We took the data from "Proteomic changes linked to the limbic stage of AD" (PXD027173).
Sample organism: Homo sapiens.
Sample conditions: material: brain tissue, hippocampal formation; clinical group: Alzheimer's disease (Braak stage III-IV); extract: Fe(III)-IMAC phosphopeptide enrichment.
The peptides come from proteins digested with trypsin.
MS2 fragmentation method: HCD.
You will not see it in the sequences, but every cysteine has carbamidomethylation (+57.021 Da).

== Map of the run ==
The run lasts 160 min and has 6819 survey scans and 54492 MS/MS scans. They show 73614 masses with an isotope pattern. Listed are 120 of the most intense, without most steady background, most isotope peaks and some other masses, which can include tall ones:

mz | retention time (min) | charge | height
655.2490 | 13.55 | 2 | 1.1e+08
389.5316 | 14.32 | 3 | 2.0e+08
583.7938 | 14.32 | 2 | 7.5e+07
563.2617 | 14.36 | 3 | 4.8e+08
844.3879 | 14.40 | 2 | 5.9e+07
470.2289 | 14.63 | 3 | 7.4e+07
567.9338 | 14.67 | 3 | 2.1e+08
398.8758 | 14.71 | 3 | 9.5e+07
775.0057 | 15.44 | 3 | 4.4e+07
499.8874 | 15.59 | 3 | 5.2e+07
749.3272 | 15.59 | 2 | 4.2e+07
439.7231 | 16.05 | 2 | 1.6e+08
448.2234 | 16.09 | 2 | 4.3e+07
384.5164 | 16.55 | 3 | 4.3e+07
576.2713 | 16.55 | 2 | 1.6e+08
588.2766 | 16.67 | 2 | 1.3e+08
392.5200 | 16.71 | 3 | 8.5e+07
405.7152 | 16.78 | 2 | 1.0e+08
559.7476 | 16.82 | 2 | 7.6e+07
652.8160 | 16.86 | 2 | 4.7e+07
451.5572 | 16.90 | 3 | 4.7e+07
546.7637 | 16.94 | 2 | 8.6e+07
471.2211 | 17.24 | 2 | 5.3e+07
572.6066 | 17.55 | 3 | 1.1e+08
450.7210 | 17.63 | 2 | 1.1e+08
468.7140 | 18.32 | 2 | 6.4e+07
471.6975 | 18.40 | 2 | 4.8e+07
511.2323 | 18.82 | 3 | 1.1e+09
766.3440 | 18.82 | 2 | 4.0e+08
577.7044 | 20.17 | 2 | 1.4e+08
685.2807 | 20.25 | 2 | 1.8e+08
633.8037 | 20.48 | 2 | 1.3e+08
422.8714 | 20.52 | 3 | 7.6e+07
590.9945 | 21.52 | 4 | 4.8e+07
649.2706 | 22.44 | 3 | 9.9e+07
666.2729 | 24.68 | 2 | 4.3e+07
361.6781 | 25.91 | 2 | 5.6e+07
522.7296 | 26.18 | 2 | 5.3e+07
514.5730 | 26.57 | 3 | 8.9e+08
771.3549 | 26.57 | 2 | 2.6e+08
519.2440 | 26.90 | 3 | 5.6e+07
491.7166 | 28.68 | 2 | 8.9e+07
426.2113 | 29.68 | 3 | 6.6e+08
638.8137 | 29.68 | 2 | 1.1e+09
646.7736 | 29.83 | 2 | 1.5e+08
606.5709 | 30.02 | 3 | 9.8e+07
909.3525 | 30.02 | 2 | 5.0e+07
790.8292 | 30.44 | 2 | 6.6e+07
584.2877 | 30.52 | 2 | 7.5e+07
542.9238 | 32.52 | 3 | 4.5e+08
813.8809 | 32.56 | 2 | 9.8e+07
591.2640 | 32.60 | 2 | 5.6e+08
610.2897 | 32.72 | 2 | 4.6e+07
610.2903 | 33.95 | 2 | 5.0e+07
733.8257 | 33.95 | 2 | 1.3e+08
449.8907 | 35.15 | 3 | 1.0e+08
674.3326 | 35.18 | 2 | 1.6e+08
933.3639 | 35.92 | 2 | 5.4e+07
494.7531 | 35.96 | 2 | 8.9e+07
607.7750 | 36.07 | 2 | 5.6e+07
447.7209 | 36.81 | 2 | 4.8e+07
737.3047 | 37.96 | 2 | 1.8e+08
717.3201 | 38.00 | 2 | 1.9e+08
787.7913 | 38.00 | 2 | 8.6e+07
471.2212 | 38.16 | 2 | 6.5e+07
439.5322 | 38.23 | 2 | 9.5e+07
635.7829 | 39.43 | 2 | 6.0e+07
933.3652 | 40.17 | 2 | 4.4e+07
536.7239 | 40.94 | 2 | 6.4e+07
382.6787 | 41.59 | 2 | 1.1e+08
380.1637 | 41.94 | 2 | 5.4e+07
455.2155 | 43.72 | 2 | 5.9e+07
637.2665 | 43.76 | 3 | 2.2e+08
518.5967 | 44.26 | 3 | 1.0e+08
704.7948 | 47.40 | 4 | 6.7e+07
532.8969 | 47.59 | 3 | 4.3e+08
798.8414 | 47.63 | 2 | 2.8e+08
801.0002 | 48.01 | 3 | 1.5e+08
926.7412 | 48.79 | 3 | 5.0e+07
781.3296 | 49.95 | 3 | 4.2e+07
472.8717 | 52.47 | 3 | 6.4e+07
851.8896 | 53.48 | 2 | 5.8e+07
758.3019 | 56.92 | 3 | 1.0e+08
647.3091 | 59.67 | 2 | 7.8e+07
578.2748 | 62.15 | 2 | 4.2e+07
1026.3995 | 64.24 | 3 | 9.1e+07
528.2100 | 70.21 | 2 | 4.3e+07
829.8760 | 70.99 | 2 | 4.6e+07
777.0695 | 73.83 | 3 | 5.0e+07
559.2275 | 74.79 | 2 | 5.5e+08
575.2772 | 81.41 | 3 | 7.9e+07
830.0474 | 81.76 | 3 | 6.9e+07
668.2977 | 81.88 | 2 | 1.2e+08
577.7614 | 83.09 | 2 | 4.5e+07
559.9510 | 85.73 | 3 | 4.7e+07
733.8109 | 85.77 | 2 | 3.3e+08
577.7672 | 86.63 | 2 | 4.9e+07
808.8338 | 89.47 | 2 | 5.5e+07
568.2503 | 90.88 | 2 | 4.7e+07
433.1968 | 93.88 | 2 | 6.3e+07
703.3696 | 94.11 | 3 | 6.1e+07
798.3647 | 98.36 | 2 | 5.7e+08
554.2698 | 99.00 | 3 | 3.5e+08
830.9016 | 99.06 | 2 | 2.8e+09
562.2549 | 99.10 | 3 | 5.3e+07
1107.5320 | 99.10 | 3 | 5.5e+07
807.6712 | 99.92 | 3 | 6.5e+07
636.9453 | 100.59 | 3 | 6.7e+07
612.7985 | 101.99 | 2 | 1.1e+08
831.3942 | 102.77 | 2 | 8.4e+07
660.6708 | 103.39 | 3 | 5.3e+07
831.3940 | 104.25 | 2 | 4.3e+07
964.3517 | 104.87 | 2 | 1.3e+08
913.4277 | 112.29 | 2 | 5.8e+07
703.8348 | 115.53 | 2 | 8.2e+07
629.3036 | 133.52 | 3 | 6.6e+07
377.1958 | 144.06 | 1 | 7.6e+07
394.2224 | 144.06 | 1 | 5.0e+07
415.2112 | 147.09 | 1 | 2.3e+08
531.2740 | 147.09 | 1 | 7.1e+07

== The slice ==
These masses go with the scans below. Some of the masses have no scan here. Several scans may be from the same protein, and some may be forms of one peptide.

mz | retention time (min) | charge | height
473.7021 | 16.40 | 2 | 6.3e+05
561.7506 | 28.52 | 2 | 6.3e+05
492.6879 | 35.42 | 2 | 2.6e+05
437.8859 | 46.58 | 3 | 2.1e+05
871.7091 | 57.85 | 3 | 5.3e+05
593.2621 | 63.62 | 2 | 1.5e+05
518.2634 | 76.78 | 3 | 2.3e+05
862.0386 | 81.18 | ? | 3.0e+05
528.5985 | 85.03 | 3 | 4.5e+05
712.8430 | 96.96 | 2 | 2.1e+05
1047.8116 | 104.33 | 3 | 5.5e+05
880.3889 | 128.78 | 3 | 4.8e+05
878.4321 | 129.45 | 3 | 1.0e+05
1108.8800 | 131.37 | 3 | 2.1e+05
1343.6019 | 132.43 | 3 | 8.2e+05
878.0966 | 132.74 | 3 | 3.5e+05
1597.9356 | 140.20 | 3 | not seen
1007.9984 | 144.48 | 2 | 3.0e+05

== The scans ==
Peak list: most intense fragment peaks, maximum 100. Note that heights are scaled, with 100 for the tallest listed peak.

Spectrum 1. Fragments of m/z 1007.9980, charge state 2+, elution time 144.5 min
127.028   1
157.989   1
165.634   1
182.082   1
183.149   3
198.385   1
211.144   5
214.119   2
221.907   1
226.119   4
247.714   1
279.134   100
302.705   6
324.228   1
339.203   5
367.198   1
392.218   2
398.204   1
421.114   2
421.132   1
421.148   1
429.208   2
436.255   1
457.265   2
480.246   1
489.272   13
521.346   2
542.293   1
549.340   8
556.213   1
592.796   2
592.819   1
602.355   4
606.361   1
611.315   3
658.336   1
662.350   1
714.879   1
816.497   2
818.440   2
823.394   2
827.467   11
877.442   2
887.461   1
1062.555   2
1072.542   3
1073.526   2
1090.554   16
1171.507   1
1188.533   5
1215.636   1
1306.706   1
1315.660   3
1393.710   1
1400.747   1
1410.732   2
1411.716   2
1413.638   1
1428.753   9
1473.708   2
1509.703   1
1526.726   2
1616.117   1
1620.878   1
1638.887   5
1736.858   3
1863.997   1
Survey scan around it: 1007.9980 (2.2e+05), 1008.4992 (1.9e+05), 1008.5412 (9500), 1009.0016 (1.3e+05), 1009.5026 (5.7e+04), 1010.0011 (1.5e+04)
Ions assigned:
182.082  y1
183.149  int PL-CO
211.144  int PL
214.119  b2
226.119  int PQ
279.134  y2
324.228  int LPL
339.203  int LPQ
392.218  y3
429.208  b4
436.255  int PLPQ
480.246  int PDGPL
489.272  y4
542.293  b5
549.340  int PLPQL
602.355  y5
611.315  b6-H3PO4
823.394  b8-H3PO4
827.467  y7
1090.554  b11-H3PO4
1171.507  b11-NH3
1188.533  b11
1306.706  y12
1315.660  b13-H3PO4
1413.638  b13
1428.753  b14-H3PO4
1473.708  y13
1509.703  b14-NH3
1526.726  b14
1638.887  b16-H3PO4
1736.858  b16
Sequences that fit:
1) NVSQLS(+79.97)PDGPLPQLPLPY [99%]

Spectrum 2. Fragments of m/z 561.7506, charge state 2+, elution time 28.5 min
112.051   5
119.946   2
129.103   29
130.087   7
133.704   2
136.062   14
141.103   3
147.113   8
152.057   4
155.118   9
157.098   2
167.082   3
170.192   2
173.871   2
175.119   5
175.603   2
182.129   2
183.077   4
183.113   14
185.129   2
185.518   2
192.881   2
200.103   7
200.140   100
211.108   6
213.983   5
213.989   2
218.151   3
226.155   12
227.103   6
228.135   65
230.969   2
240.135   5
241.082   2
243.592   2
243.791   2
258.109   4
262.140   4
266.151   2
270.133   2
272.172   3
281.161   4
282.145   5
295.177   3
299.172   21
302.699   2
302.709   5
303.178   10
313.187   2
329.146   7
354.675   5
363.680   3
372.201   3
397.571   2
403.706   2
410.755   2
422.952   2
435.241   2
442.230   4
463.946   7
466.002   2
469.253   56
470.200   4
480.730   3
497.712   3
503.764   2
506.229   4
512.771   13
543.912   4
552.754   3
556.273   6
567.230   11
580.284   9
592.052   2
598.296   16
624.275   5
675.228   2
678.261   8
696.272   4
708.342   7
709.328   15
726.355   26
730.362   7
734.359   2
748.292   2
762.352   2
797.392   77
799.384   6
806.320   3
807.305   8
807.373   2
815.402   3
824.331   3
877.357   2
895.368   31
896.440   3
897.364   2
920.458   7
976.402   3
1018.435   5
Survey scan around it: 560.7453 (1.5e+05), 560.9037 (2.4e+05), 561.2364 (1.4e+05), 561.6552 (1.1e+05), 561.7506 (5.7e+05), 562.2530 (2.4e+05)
Ions assigned:
175.119  y1
185.129  int LA
200.103  int AQ
200.140  a2
211.108  b2-NH3
227.103  int EP
228.135  b2
258.109  int QE
281.161  b3-H2O
282.145  b3-NH3
299.172  b3
303.178  y2
313.187  int LAQ
329.146  int AQE
363.680  y6-H3PO4++
372.201  y3-H3PO4
442.230  int LAQE
469.253  y4-H3PO4
556.273  b5
567.230  y4
598.296  y5-H3PO4
678.261  y5-H2O
696.272  y5
726.355  y6-H3PO4
797.392  y7-H3PO4
806.320  y6-H2O
807.305  y6-NH3
824.331  y6
877.357  y7-H2O
895.368  y7
Sequences that fit:
1) NLAQEPS(+79.97)QR [99%]

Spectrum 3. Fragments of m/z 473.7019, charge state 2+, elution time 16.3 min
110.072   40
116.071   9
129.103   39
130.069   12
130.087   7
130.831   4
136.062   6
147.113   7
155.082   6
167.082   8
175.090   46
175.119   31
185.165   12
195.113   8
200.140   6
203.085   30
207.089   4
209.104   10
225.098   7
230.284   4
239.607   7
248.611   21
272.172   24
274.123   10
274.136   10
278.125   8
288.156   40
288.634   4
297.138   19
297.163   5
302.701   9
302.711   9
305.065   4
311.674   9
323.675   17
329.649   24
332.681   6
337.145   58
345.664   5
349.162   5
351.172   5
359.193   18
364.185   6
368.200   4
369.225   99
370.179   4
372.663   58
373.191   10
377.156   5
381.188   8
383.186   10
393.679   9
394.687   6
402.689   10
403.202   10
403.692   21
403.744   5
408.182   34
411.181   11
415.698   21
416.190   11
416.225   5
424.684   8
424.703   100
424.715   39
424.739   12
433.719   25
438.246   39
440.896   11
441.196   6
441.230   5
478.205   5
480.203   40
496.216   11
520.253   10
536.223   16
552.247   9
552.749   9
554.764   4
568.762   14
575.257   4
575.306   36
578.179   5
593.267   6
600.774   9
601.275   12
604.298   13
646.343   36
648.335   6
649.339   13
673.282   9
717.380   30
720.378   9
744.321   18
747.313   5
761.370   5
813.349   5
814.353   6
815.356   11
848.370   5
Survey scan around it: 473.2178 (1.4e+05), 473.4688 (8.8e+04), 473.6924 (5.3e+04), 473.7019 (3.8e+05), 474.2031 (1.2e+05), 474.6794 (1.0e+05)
Ions assigned:
110.072  imm. H
175.090  a2
175.119  y1
195.113  int PP
203.085  b2
209.104  int AH
272.172  y2
274.123  b3
288.156  y5-H3PO4++
305.065  int HS(+79.97)
323.675  y6-H3PO4++
337.145  y5++
359.193  y7-H3PO4++
369.225  y3
372.663  y6++
383.186  a4
408.182  y7++
411.181  b4
424.715  precursor-H3PO4++
438.246  y4-H3PO4
480.203  b5-H3PO4
536.223  y4
575.306  y5-H3PO4
578.179  b5
646.343  y6-H3PO4
673.282  y5
717.380  y7-H3PO4
744.321  y6
815.356  y7
Sequences that fit:
1) MAAHS(+79.97)PPR [99%]

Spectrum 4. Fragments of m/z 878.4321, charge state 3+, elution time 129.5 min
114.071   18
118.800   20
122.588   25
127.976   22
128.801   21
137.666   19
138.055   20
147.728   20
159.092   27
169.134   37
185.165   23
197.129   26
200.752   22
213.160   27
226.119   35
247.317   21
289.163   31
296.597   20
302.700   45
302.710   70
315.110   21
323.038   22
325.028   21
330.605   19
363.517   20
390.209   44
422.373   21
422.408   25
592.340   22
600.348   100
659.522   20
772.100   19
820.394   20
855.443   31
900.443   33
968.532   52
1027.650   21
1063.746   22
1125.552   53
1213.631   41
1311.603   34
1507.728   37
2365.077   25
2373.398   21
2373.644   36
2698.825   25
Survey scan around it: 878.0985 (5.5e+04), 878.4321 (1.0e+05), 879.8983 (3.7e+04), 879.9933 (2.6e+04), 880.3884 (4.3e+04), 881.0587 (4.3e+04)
Ions assigned:
159.092  imm. W
185.165  a2
213.160  b2
289.163  y3
390.209  y4
600.348  y6
855.443  y8-H3PO4
900.443  b9
968.532  y9-H3PO4
1125.552  b11
1213.631  y12-H3PO4
1311.603  y12
1507.728  y14
Sequences that fit:
1) IVSAGEQQSPQPVSSALS(+79.97)WPITGGR at M+1 [90%]

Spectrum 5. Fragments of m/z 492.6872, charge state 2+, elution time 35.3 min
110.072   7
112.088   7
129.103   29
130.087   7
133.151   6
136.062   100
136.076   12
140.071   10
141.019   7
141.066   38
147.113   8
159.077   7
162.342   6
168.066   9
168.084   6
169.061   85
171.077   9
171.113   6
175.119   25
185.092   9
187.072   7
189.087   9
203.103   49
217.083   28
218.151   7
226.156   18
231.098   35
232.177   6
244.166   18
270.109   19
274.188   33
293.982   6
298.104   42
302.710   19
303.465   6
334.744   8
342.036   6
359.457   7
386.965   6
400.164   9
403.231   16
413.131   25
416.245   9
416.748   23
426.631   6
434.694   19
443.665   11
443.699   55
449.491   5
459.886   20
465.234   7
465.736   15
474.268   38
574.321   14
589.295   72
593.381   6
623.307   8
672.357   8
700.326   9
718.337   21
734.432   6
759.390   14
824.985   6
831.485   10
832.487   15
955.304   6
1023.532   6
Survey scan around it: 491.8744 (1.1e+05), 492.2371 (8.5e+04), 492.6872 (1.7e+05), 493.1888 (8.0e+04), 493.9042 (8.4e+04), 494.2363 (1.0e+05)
Ions assigned:
112.088  imm. R-NH3
169.061  b2-H3PO4
175.119  y1
274.188  y2
298.104  b3-H3PO4
403.231  y3
413.131  b4-H3PO4
443.699  precursor-H3PO4++
474.268  y4
589.295  y5
700.326  y6-H2O
718.337  y6
Sequences that fit:
1) (+42.01)-S(+79.97)GEDAEVR [99%]

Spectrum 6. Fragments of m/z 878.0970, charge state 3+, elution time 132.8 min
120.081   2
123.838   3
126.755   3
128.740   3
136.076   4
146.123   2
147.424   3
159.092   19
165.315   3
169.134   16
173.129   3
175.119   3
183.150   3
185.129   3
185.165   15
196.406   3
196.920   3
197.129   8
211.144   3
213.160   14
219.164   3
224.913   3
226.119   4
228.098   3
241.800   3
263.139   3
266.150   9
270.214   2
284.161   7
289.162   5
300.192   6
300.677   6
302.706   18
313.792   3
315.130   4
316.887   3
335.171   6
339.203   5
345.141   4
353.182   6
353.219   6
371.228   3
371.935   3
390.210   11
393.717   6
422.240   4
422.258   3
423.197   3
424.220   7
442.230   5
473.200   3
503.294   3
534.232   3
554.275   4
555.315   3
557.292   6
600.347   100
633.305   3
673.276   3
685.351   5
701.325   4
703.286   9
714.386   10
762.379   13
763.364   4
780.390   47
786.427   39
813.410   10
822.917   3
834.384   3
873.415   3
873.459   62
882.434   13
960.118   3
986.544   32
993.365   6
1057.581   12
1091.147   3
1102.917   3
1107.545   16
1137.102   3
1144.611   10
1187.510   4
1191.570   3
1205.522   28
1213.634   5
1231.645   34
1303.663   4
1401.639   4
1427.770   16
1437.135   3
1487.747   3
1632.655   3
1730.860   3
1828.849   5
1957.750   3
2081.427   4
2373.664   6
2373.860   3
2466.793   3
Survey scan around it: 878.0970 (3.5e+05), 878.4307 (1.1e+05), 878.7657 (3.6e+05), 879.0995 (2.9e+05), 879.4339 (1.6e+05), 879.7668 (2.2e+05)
Ions assigned:
159.092  imm. W
169.134  int PV-CO
175.119  y1
183.150  int PI-CO
185.129  int AL
185.165  a2
197.129  int PV
211.144  int PI
213.160  b2
226.119  int PQ
266.150  int PVS-H2O
284.161  int PVS
289.162  y3
300.192  b3
300.677  y6++
315.130  int GEQ
345.141  int SAGE
353.219  b4-H2O
371.228  b4
390.210  y4
393.717  y7++
422.240  int PQPV
442.230  int PVSSA
503.294  y5
555.315  int PVSSAL
557.292  b6
600.347  y6
685.351  b7
714.386  y14++
786.427  y7
813.410  b8
873.459  y8
882.434  b9-H3PO4
986.544  y9
1057.581  y10
1107.545  b11-H3PO4
1144.611  y11
1187.510  b11-H2O
1205.522  b11
1213.634  y12-H2O
1231.645  y12
1303.663  b13-H3PO4
1401.639  b13
1427.770  y14
1828.849  b18-H2O
Sequences that fit:
1) IVSAGEQQS(+79.97)PQPVSSALSWPITGGR [99%]

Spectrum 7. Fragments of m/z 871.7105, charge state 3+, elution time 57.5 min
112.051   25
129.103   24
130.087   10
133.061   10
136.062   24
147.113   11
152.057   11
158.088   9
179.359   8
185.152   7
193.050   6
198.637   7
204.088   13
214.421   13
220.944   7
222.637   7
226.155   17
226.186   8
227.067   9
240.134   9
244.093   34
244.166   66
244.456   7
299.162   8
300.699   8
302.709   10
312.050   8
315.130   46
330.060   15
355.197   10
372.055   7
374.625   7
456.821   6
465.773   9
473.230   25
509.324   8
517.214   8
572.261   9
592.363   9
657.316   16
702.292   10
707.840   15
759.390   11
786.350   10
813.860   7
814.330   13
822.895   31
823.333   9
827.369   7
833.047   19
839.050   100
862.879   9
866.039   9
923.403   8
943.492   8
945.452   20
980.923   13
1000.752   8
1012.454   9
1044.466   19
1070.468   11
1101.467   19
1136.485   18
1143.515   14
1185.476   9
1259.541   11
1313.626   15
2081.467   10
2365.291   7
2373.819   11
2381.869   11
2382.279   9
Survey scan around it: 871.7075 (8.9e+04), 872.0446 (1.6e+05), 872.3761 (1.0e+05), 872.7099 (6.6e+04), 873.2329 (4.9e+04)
Ions assigned:
129.103  y1-H2O
130.087  y1-NH3
147.113  y1
226.155  y2-H2O
227.067  b2-NH3
244.093  b2
244.166  y2
315.130  b3
355.197  y3-H2O
473.230  y8++
572.261  y10-H3PO4++
657.316  y12-H3PO4++
707.840  y13-H3PO4++
759.390  y6
839.050  precursor-H3PO4+++
866.039  precursor-NH3+++
945.452  y8
1044.466  y19-H3PO4++
1101.467  b10
1136.485  b21-H3PO4++
1143.515  y10-H3PO4
1185.476  b21++
1259.541  b12
1313.626  y12-H3PO4
Sequences that fit:
1) DQALKDDDAETGLT(+79.97)DGEEKEEPK [99%]

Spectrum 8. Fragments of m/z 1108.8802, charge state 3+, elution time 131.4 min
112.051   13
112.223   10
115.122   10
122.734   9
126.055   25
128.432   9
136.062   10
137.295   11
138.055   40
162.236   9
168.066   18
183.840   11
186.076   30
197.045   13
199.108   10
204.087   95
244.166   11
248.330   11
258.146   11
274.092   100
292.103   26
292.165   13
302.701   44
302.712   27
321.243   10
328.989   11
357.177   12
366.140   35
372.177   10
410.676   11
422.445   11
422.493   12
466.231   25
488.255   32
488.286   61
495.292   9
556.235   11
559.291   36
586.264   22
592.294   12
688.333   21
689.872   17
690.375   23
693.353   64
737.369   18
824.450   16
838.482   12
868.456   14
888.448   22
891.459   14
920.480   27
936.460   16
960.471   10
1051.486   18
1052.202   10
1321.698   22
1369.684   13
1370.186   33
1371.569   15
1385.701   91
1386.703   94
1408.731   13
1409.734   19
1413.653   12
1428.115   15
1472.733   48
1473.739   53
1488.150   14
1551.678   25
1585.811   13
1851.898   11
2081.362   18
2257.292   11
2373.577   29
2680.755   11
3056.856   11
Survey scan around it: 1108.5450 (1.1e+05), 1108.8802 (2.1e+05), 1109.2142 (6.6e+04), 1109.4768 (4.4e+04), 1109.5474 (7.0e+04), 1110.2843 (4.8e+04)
Ions assigned:
244.166  y2
292.165  b2
466.231  int PPGVD
488.255  y4
488.286  b4-H3PO4
495.292  y5-CH4SO
559.291  y5
586.264  b4
688.333  y6
689.872  b13-H3PO4++
690.375  b13-H3PO4++ iso1
693.353  y13++
824.450  y8-CH4SO
838.482  b8-H3PO4
888.448  y8
920.480  b18-H3PO4++
936.460  b8
1051.486  b9
1321.698  y13-CH4SO
1385.701  y13
1386.703  y13 iso1
1408.731  y14-CH4SO
1409.734  y14-CH4SO iso1
1472.733  y14
1473.739  y14 iso1
1585.811  y15
Sequences that fit:
1) KYT(+79.97)LPPGVDPTQVSSSLSPEGTLTVEAPM(+15.99)PK at M+2 [90%]

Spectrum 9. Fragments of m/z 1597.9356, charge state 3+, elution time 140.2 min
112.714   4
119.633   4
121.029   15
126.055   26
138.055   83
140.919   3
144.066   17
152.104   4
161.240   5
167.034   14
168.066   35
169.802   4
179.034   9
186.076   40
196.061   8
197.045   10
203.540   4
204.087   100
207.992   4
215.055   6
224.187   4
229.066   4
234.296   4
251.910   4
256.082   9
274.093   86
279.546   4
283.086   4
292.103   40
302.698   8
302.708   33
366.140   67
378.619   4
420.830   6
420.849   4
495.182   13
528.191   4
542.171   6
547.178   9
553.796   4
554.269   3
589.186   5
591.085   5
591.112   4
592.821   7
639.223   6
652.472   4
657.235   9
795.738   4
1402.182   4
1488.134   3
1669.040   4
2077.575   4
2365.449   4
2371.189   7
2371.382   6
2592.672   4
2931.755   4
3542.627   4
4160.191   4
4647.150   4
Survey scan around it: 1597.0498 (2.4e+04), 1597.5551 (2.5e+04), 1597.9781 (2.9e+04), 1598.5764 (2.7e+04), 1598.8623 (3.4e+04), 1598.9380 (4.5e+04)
Ions assigned: no ion series assigned
Sequences that fit: no reliable match

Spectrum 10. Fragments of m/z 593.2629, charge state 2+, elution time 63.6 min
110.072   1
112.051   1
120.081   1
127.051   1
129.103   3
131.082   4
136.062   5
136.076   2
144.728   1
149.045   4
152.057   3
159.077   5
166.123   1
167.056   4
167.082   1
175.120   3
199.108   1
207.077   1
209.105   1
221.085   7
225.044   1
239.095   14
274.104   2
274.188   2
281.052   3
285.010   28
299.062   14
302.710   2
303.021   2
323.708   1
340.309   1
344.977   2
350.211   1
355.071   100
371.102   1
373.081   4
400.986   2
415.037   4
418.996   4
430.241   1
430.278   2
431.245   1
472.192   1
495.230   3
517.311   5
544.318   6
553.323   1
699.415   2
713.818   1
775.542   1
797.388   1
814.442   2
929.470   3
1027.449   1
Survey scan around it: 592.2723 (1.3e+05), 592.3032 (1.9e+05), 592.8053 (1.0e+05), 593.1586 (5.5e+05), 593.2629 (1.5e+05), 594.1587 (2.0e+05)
Ions assigned:
131.082  a2
159.077  b2
175.120  y1
274.104  b3
274.188  y2
350.211  y7-H3PO4++
430.278  y4
517.311  y5
699.415  y7-H3PO4
797.388  y7
814.442  y8-H3PO4
929.470  y9-H3PO4
1027.449  y9
Sequences that fit:
1) SADDS(+79.97)LSGVVR [90%]

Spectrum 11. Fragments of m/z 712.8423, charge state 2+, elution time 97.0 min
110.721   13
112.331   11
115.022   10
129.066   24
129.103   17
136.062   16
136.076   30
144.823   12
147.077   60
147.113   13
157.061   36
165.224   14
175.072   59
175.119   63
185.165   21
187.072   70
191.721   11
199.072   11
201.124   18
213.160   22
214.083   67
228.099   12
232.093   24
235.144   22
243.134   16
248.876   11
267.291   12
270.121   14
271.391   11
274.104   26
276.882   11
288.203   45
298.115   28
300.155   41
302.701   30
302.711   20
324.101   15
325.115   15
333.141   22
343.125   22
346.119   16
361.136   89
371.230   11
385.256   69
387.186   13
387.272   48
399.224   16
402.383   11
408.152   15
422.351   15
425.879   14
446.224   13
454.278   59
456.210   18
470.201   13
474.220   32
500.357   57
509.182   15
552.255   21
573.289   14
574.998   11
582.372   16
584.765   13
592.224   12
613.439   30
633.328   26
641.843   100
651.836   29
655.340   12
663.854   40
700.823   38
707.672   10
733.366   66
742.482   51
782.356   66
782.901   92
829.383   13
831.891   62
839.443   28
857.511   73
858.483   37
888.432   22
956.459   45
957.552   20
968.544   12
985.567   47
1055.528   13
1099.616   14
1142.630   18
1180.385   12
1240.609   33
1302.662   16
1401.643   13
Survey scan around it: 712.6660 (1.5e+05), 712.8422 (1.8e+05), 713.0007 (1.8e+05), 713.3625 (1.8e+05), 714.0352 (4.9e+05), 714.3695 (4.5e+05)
Ions assigned:
175.119  y1
228.099  b3-H3PO4
288.203  y2
387.272  y3
470.201  b5-H3PO4
500.357  y4
613.439  y5
663.854  precursor-H3PO4++
742.482  y6
857.511  y7
968.544  y8-NH3
985.567  y8
1099.616  y9
Sequences that fit:
1) TS(+79.97)GNQDEILVIR [65%]
2) T(+79.97)SGNQDEILVIR [35%]
Too few site-determining ions to place the modification firmly.

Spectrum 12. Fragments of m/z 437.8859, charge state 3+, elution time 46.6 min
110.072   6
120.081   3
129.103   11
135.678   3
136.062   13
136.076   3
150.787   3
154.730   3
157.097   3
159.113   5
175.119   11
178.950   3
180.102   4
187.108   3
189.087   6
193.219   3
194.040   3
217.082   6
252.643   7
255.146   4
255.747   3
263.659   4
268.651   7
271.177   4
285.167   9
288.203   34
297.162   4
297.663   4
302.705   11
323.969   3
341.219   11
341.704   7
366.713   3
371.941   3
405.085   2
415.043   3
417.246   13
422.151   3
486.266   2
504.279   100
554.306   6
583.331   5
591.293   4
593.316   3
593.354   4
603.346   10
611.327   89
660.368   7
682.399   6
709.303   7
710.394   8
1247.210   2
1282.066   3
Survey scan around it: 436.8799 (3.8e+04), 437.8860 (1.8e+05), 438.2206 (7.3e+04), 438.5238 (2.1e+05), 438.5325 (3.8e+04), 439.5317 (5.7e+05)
Ions assigned:
129.103  int GV-CO
157.097  int GV
159.113  int VS-CO
175.119  y1
187.108  int VS
189.087  int SE-CO
217.082  int SE
252.643  y4++
271.177  y2-NH3
285.167  b2
288.203  y2
417.246  y3
486.266  y4-H2O
504.279  y4
554.306  b5-H3PO4
603.346  y5
611.327  b6-H3PO4
660.368  y6
709.303  b6
710.394  b7-H3PO4
Sequences that fit:
1) RQLS(+79.97)SGVSEIR [65%]
2) RQLSS(+79.97)GVSEIR [30%]
Too few site-determining ions to place the modification firmly.

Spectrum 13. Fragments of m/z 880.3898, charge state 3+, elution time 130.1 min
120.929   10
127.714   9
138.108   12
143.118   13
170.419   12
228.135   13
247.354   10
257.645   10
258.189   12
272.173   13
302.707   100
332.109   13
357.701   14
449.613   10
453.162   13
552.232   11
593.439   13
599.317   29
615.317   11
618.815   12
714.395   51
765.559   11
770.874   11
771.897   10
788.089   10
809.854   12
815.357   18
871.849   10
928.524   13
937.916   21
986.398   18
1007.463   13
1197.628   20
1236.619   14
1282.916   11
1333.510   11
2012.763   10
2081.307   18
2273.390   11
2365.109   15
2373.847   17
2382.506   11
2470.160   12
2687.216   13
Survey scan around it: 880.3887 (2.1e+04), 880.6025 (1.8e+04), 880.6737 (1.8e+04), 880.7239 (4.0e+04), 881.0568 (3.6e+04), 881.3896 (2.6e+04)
Ions assigned:
143.118  a2
357.701  y6++
599.317  y11++
714.395  y6
928.524  y8
1197.628  y11
2470.160  y25-H3PO4
Sequences that fit:
1) AVS(+79.97)EDVSN(+0.98)GSSGSPSPGDTLPWNLGK [50%]

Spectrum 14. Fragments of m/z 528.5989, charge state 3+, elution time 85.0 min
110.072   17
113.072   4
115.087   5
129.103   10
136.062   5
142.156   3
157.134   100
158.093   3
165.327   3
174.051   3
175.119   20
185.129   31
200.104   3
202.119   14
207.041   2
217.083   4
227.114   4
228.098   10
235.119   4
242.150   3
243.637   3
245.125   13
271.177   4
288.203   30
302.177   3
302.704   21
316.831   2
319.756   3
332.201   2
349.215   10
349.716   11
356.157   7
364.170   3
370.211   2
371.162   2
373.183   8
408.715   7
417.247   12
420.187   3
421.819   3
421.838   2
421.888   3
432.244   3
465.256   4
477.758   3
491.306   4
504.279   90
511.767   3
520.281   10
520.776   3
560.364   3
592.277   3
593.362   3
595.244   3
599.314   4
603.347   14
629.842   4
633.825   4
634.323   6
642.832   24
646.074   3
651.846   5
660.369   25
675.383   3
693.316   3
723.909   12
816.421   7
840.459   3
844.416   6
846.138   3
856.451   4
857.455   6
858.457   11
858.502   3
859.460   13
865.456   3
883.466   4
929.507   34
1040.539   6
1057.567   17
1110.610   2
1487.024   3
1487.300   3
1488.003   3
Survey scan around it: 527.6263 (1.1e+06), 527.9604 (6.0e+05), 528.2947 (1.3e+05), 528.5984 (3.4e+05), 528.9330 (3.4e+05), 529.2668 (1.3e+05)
Ions assigned:
157.134  a2
158.093  y1-NH3
175.119  y1
185.129  b2
217.083  int SE
242.150  int QL
243.637  y4-H2O++
271.177  y2-NH3
288.203  y2
302.177  y5++
408.715  y8-H3PO4++
417.247  y3
465.256  y9-H3PO4++
504.279  y4
599.314  b12-H3PO4++
603.347  y5
660.369  y6
816.421  y8-H3PO4
929.507  y9-H3PO4
1057.567  y10-H3PO4
Sequences that fit:
1) ALSRQLS(+79.97)SGVSEIR at M+1 [55%]
2) ALSRQLSS(+79.97)GVSEIR at M+1 [20%]
3) ALS(+79.97)RQ(+0.98)LSSGVSEIR [5%]

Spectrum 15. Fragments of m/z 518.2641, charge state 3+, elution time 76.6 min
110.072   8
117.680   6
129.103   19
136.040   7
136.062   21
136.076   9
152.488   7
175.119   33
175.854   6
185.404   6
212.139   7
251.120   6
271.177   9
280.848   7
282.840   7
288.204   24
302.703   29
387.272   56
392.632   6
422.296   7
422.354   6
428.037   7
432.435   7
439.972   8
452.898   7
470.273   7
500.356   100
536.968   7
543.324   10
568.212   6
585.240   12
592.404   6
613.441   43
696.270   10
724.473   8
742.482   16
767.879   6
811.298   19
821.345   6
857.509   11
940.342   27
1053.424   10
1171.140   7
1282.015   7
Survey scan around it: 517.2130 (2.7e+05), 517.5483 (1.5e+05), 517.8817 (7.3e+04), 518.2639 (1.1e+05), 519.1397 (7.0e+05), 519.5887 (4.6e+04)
Ions assigned:
175.119  y1
212.139  b2-H3PO4
271.177  y2-NH3
288.204  y2
387.272  y3
500.356  y4
568.212  b5
613.441  y5
696.270  b6
724.473  y6-H2O
742.482  y6
811.298  b7
857.509  y7
940.342  b8
1053.424  b9
Sequences that fit:
1) KT(+79.97)SGNQDEILVIR [50%]
2) KTS(+79.97)GNQDEILVIR [45%]
Too few site-determining ions to place the modification firmly.

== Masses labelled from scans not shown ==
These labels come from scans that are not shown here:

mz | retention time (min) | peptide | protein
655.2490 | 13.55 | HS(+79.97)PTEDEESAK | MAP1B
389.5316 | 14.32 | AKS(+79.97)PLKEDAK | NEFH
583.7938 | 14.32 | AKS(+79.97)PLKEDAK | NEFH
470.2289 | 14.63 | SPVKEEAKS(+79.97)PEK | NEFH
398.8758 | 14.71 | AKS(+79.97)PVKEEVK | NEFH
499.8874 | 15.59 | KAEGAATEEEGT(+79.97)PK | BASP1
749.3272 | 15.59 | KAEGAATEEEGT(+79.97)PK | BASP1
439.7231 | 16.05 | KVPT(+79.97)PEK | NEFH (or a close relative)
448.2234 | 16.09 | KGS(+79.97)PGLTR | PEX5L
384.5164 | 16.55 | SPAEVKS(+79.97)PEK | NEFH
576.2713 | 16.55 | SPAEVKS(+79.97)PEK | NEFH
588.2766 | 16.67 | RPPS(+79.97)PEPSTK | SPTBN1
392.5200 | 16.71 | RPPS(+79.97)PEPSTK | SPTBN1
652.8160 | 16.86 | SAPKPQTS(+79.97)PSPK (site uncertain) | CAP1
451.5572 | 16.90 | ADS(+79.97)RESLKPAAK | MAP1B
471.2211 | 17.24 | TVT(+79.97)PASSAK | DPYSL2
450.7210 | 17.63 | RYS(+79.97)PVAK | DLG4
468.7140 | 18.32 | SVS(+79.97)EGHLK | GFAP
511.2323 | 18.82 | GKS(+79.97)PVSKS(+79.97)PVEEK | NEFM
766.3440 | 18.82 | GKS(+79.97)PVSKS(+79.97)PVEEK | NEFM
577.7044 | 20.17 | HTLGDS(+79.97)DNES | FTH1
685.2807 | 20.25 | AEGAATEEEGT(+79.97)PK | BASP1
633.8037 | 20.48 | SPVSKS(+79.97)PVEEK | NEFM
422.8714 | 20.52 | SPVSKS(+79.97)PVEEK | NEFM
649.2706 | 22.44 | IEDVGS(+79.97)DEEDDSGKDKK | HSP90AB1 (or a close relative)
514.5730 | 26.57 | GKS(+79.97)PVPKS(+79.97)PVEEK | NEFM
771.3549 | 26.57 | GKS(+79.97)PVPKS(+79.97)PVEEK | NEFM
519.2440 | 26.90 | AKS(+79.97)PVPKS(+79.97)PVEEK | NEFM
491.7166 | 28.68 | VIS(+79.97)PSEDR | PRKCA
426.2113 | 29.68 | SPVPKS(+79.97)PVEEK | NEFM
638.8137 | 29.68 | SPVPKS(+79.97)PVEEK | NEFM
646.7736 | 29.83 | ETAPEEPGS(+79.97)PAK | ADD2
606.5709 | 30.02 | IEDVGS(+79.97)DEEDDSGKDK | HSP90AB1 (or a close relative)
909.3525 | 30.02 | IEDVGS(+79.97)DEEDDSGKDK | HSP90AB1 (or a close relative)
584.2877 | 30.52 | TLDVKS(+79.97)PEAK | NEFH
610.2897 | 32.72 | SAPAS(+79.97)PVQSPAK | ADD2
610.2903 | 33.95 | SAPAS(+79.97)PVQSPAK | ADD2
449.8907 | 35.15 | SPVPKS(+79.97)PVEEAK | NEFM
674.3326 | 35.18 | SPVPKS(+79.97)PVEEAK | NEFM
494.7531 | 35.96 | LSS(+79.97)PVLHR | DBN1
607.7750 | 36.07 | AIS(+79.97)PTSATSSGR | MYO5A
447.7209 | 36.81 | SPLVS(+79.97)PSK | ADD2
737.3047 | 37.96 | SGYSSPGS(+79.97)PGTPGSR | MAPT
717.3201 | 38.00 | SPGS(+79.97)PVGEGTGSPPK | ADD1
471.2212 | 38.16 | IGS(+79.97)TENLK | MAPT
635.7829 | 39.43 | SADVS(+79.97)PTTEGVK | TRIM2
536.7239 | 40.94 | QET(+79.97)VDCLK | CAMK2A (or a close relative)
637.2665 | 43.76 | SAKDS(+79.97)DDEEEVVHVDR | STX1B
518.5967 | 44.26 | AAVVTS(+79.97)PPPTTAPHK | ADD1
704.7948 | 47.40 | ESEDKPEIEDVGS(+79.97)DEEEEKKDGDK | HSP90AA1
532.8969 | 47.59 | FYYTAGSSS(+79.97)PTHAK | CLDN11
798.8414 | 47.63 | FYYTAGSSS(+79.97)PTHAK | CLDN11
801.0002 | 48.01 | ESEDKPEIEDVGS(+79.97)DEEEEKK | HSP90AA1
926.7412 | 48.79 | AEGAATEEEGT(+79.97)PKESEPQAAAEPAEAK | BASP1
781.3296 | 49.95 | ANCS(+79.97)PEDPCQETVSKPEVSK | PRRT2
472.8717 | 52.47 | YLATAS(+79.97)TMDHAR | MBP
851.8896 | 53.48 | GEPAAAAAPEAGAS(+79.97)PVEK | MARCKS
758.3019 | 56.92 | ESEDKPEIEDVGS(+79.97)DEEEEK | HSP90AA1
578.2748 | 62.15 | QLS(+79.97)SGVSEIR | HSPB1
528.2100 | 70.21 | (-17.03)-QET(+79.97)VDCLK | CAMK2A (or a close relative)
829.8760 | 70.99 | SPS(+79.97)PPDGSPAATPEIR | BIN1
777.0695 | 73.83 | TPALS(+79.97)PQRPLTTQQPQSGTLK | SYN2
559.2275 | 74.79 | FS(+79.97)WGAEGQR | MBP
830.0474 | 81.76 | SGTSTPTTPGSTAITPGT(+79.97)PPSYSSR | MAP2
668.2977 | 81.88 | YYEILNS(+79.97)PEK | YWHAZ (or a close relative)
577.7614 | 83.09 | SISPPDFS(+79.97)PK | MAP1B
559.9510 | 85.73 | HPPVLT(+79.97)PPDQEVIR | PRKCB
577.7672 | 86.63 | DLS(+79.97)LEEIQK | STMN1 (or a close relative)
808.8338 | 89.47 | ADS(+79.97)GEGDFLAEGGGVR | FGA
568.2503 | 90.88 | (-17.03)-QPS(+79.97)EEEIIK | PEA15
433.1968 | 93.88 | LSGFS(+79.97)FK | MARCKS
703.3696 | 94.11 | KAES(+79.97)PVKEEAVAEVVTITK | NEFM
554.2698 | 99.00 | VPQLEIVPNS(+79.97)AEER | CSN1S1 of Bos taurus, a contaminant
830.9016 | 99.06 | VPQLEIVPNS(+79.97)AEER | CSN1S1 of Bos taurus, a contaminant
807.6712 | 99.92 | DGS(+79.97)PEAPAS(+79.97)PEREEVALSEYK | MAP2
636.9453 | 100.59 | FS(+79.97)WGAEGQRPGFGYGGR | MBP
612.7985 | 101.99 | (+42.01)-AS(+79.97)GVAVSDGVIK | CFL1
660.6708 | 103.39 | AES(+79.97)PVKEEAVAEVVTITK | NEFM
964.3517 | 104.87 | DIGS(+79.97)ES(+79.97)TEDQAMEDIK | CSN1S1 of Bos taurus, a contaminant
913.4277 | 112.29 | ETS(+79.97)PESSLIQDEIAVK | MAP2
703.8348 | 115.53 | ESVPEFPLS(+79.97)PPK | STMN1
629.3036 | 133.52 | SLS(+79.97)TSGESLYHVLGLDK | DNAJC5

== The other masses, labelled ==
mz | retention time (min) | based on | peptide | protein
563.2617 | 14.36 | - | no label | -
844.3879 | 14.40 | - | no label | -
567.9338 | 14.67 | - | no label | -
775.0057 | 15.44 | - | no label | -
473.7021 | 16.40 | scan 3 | MAAHS(+79.97)PPR | TTYH2
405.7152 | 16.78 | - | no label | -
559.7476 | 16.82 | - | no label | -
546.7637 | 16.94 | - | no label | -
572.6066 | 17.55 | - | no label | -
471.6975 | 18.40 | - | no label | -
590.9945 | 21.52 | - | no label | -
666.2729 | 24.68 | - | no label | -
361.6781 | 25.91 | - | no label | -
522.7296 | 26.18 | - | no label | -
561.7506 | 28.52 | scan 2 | NLAQEPS(+79.97)QR | LLGL1
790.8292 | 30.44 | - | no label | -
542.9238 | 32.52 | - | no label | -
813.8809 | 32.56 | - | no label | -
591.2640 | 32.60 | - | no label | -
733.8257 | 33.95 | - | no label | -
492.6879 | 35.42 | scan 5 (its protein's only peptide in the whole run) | (+42.01)-S(+79.97)GEDAEVR | PLEC (or a close relative) (rests on one peptide)
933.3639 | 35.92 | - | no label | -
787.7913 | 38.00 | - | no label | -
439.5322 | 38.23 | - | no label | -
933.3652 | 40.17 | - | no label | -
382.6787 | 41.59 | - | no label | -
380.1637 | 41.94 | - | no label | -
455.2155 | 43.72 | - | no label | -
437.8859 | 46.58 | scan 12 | RQLS(+79.97)SGVSEIR (site uncertain) | HSPB1
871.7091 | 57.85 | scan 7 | DQALKDDDAETGLT(+79.97)DGEEKEEPK | SYT1
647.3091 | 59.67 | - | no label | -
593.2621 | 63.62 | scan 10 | SADDS(+79.97)LSGVVR | LLGL1
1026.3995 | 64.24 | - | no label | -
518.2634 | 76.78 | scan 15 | KT(+79.97)SGNQDEILVIR (site uncertain) | DNM1
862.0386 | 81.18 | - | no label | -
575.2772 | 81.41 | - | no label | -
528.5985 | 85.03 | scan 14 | ALSRQLS(+79.97)SGVSEIR at M+1 (uncertain) | HSPB1, if the peptide is right
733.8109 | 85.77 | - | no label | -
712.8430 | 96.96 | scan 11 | TS(+79.97)GNQDEILVIR (site uncertain) | DNM1
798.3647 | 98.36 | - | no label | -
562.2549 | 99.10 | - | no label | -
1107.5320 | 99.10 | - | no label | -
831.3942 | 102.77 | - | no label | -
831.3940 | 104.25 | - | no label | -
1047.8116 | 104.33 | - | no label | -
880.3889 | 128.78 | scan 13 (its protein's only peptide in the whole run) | AVS(+79.97)EDVSN(+0.98)GSSGSPSPGDTLPWNLGK (uncertain) | PLEC (or a close relative), if the peptide is right (rests on one peptide)
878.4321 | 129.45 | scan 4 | IVSAGEQQSPQPVSSALS(+79.97)WPITGGR at M+1 | LLGL1
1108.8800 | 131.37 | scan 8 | KYT(+79.97)LPPGVDPTQVSSSLSPEGTLTVEAPM(+15.99)PK at M+2 | HSPB1
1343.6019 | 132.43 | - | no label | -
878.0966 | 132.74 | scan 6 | IVSAGEQQS(+79.97)PQPVSSALSWPITGGR | LLGL1
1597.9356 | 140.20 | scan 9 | no label | -
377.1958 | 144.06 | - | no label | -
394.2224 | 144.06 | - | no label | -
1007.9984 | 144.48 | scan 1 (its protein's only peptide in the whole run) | NVSQLS(+79.97)PDGPLPQLPLPY | TRAPPC8 (rests on one peptide)
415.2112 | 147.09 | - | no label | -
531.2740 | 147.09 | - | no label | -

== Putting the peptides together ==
- Scans 2, 4, 6 and 10: 3 peptides of Lethal(2) giant larvae protein homolog 1 (LLGL1, Q15334). These scans cover residues 412-445 and 714-724 of its 1064 residues.
- Scans 8 and 12: 2 peptides of Heat shock protein beta-1 (HSPB1, P04792). These scans cover residues 79-89 and 141-171 of its 205 residues. Scan 14 may belong here too.
- Scans 11 and 15: 2 peptides of Dynamin-1 (DNM1, Q05193). These scans cover residues 510-522 of its 864 residues.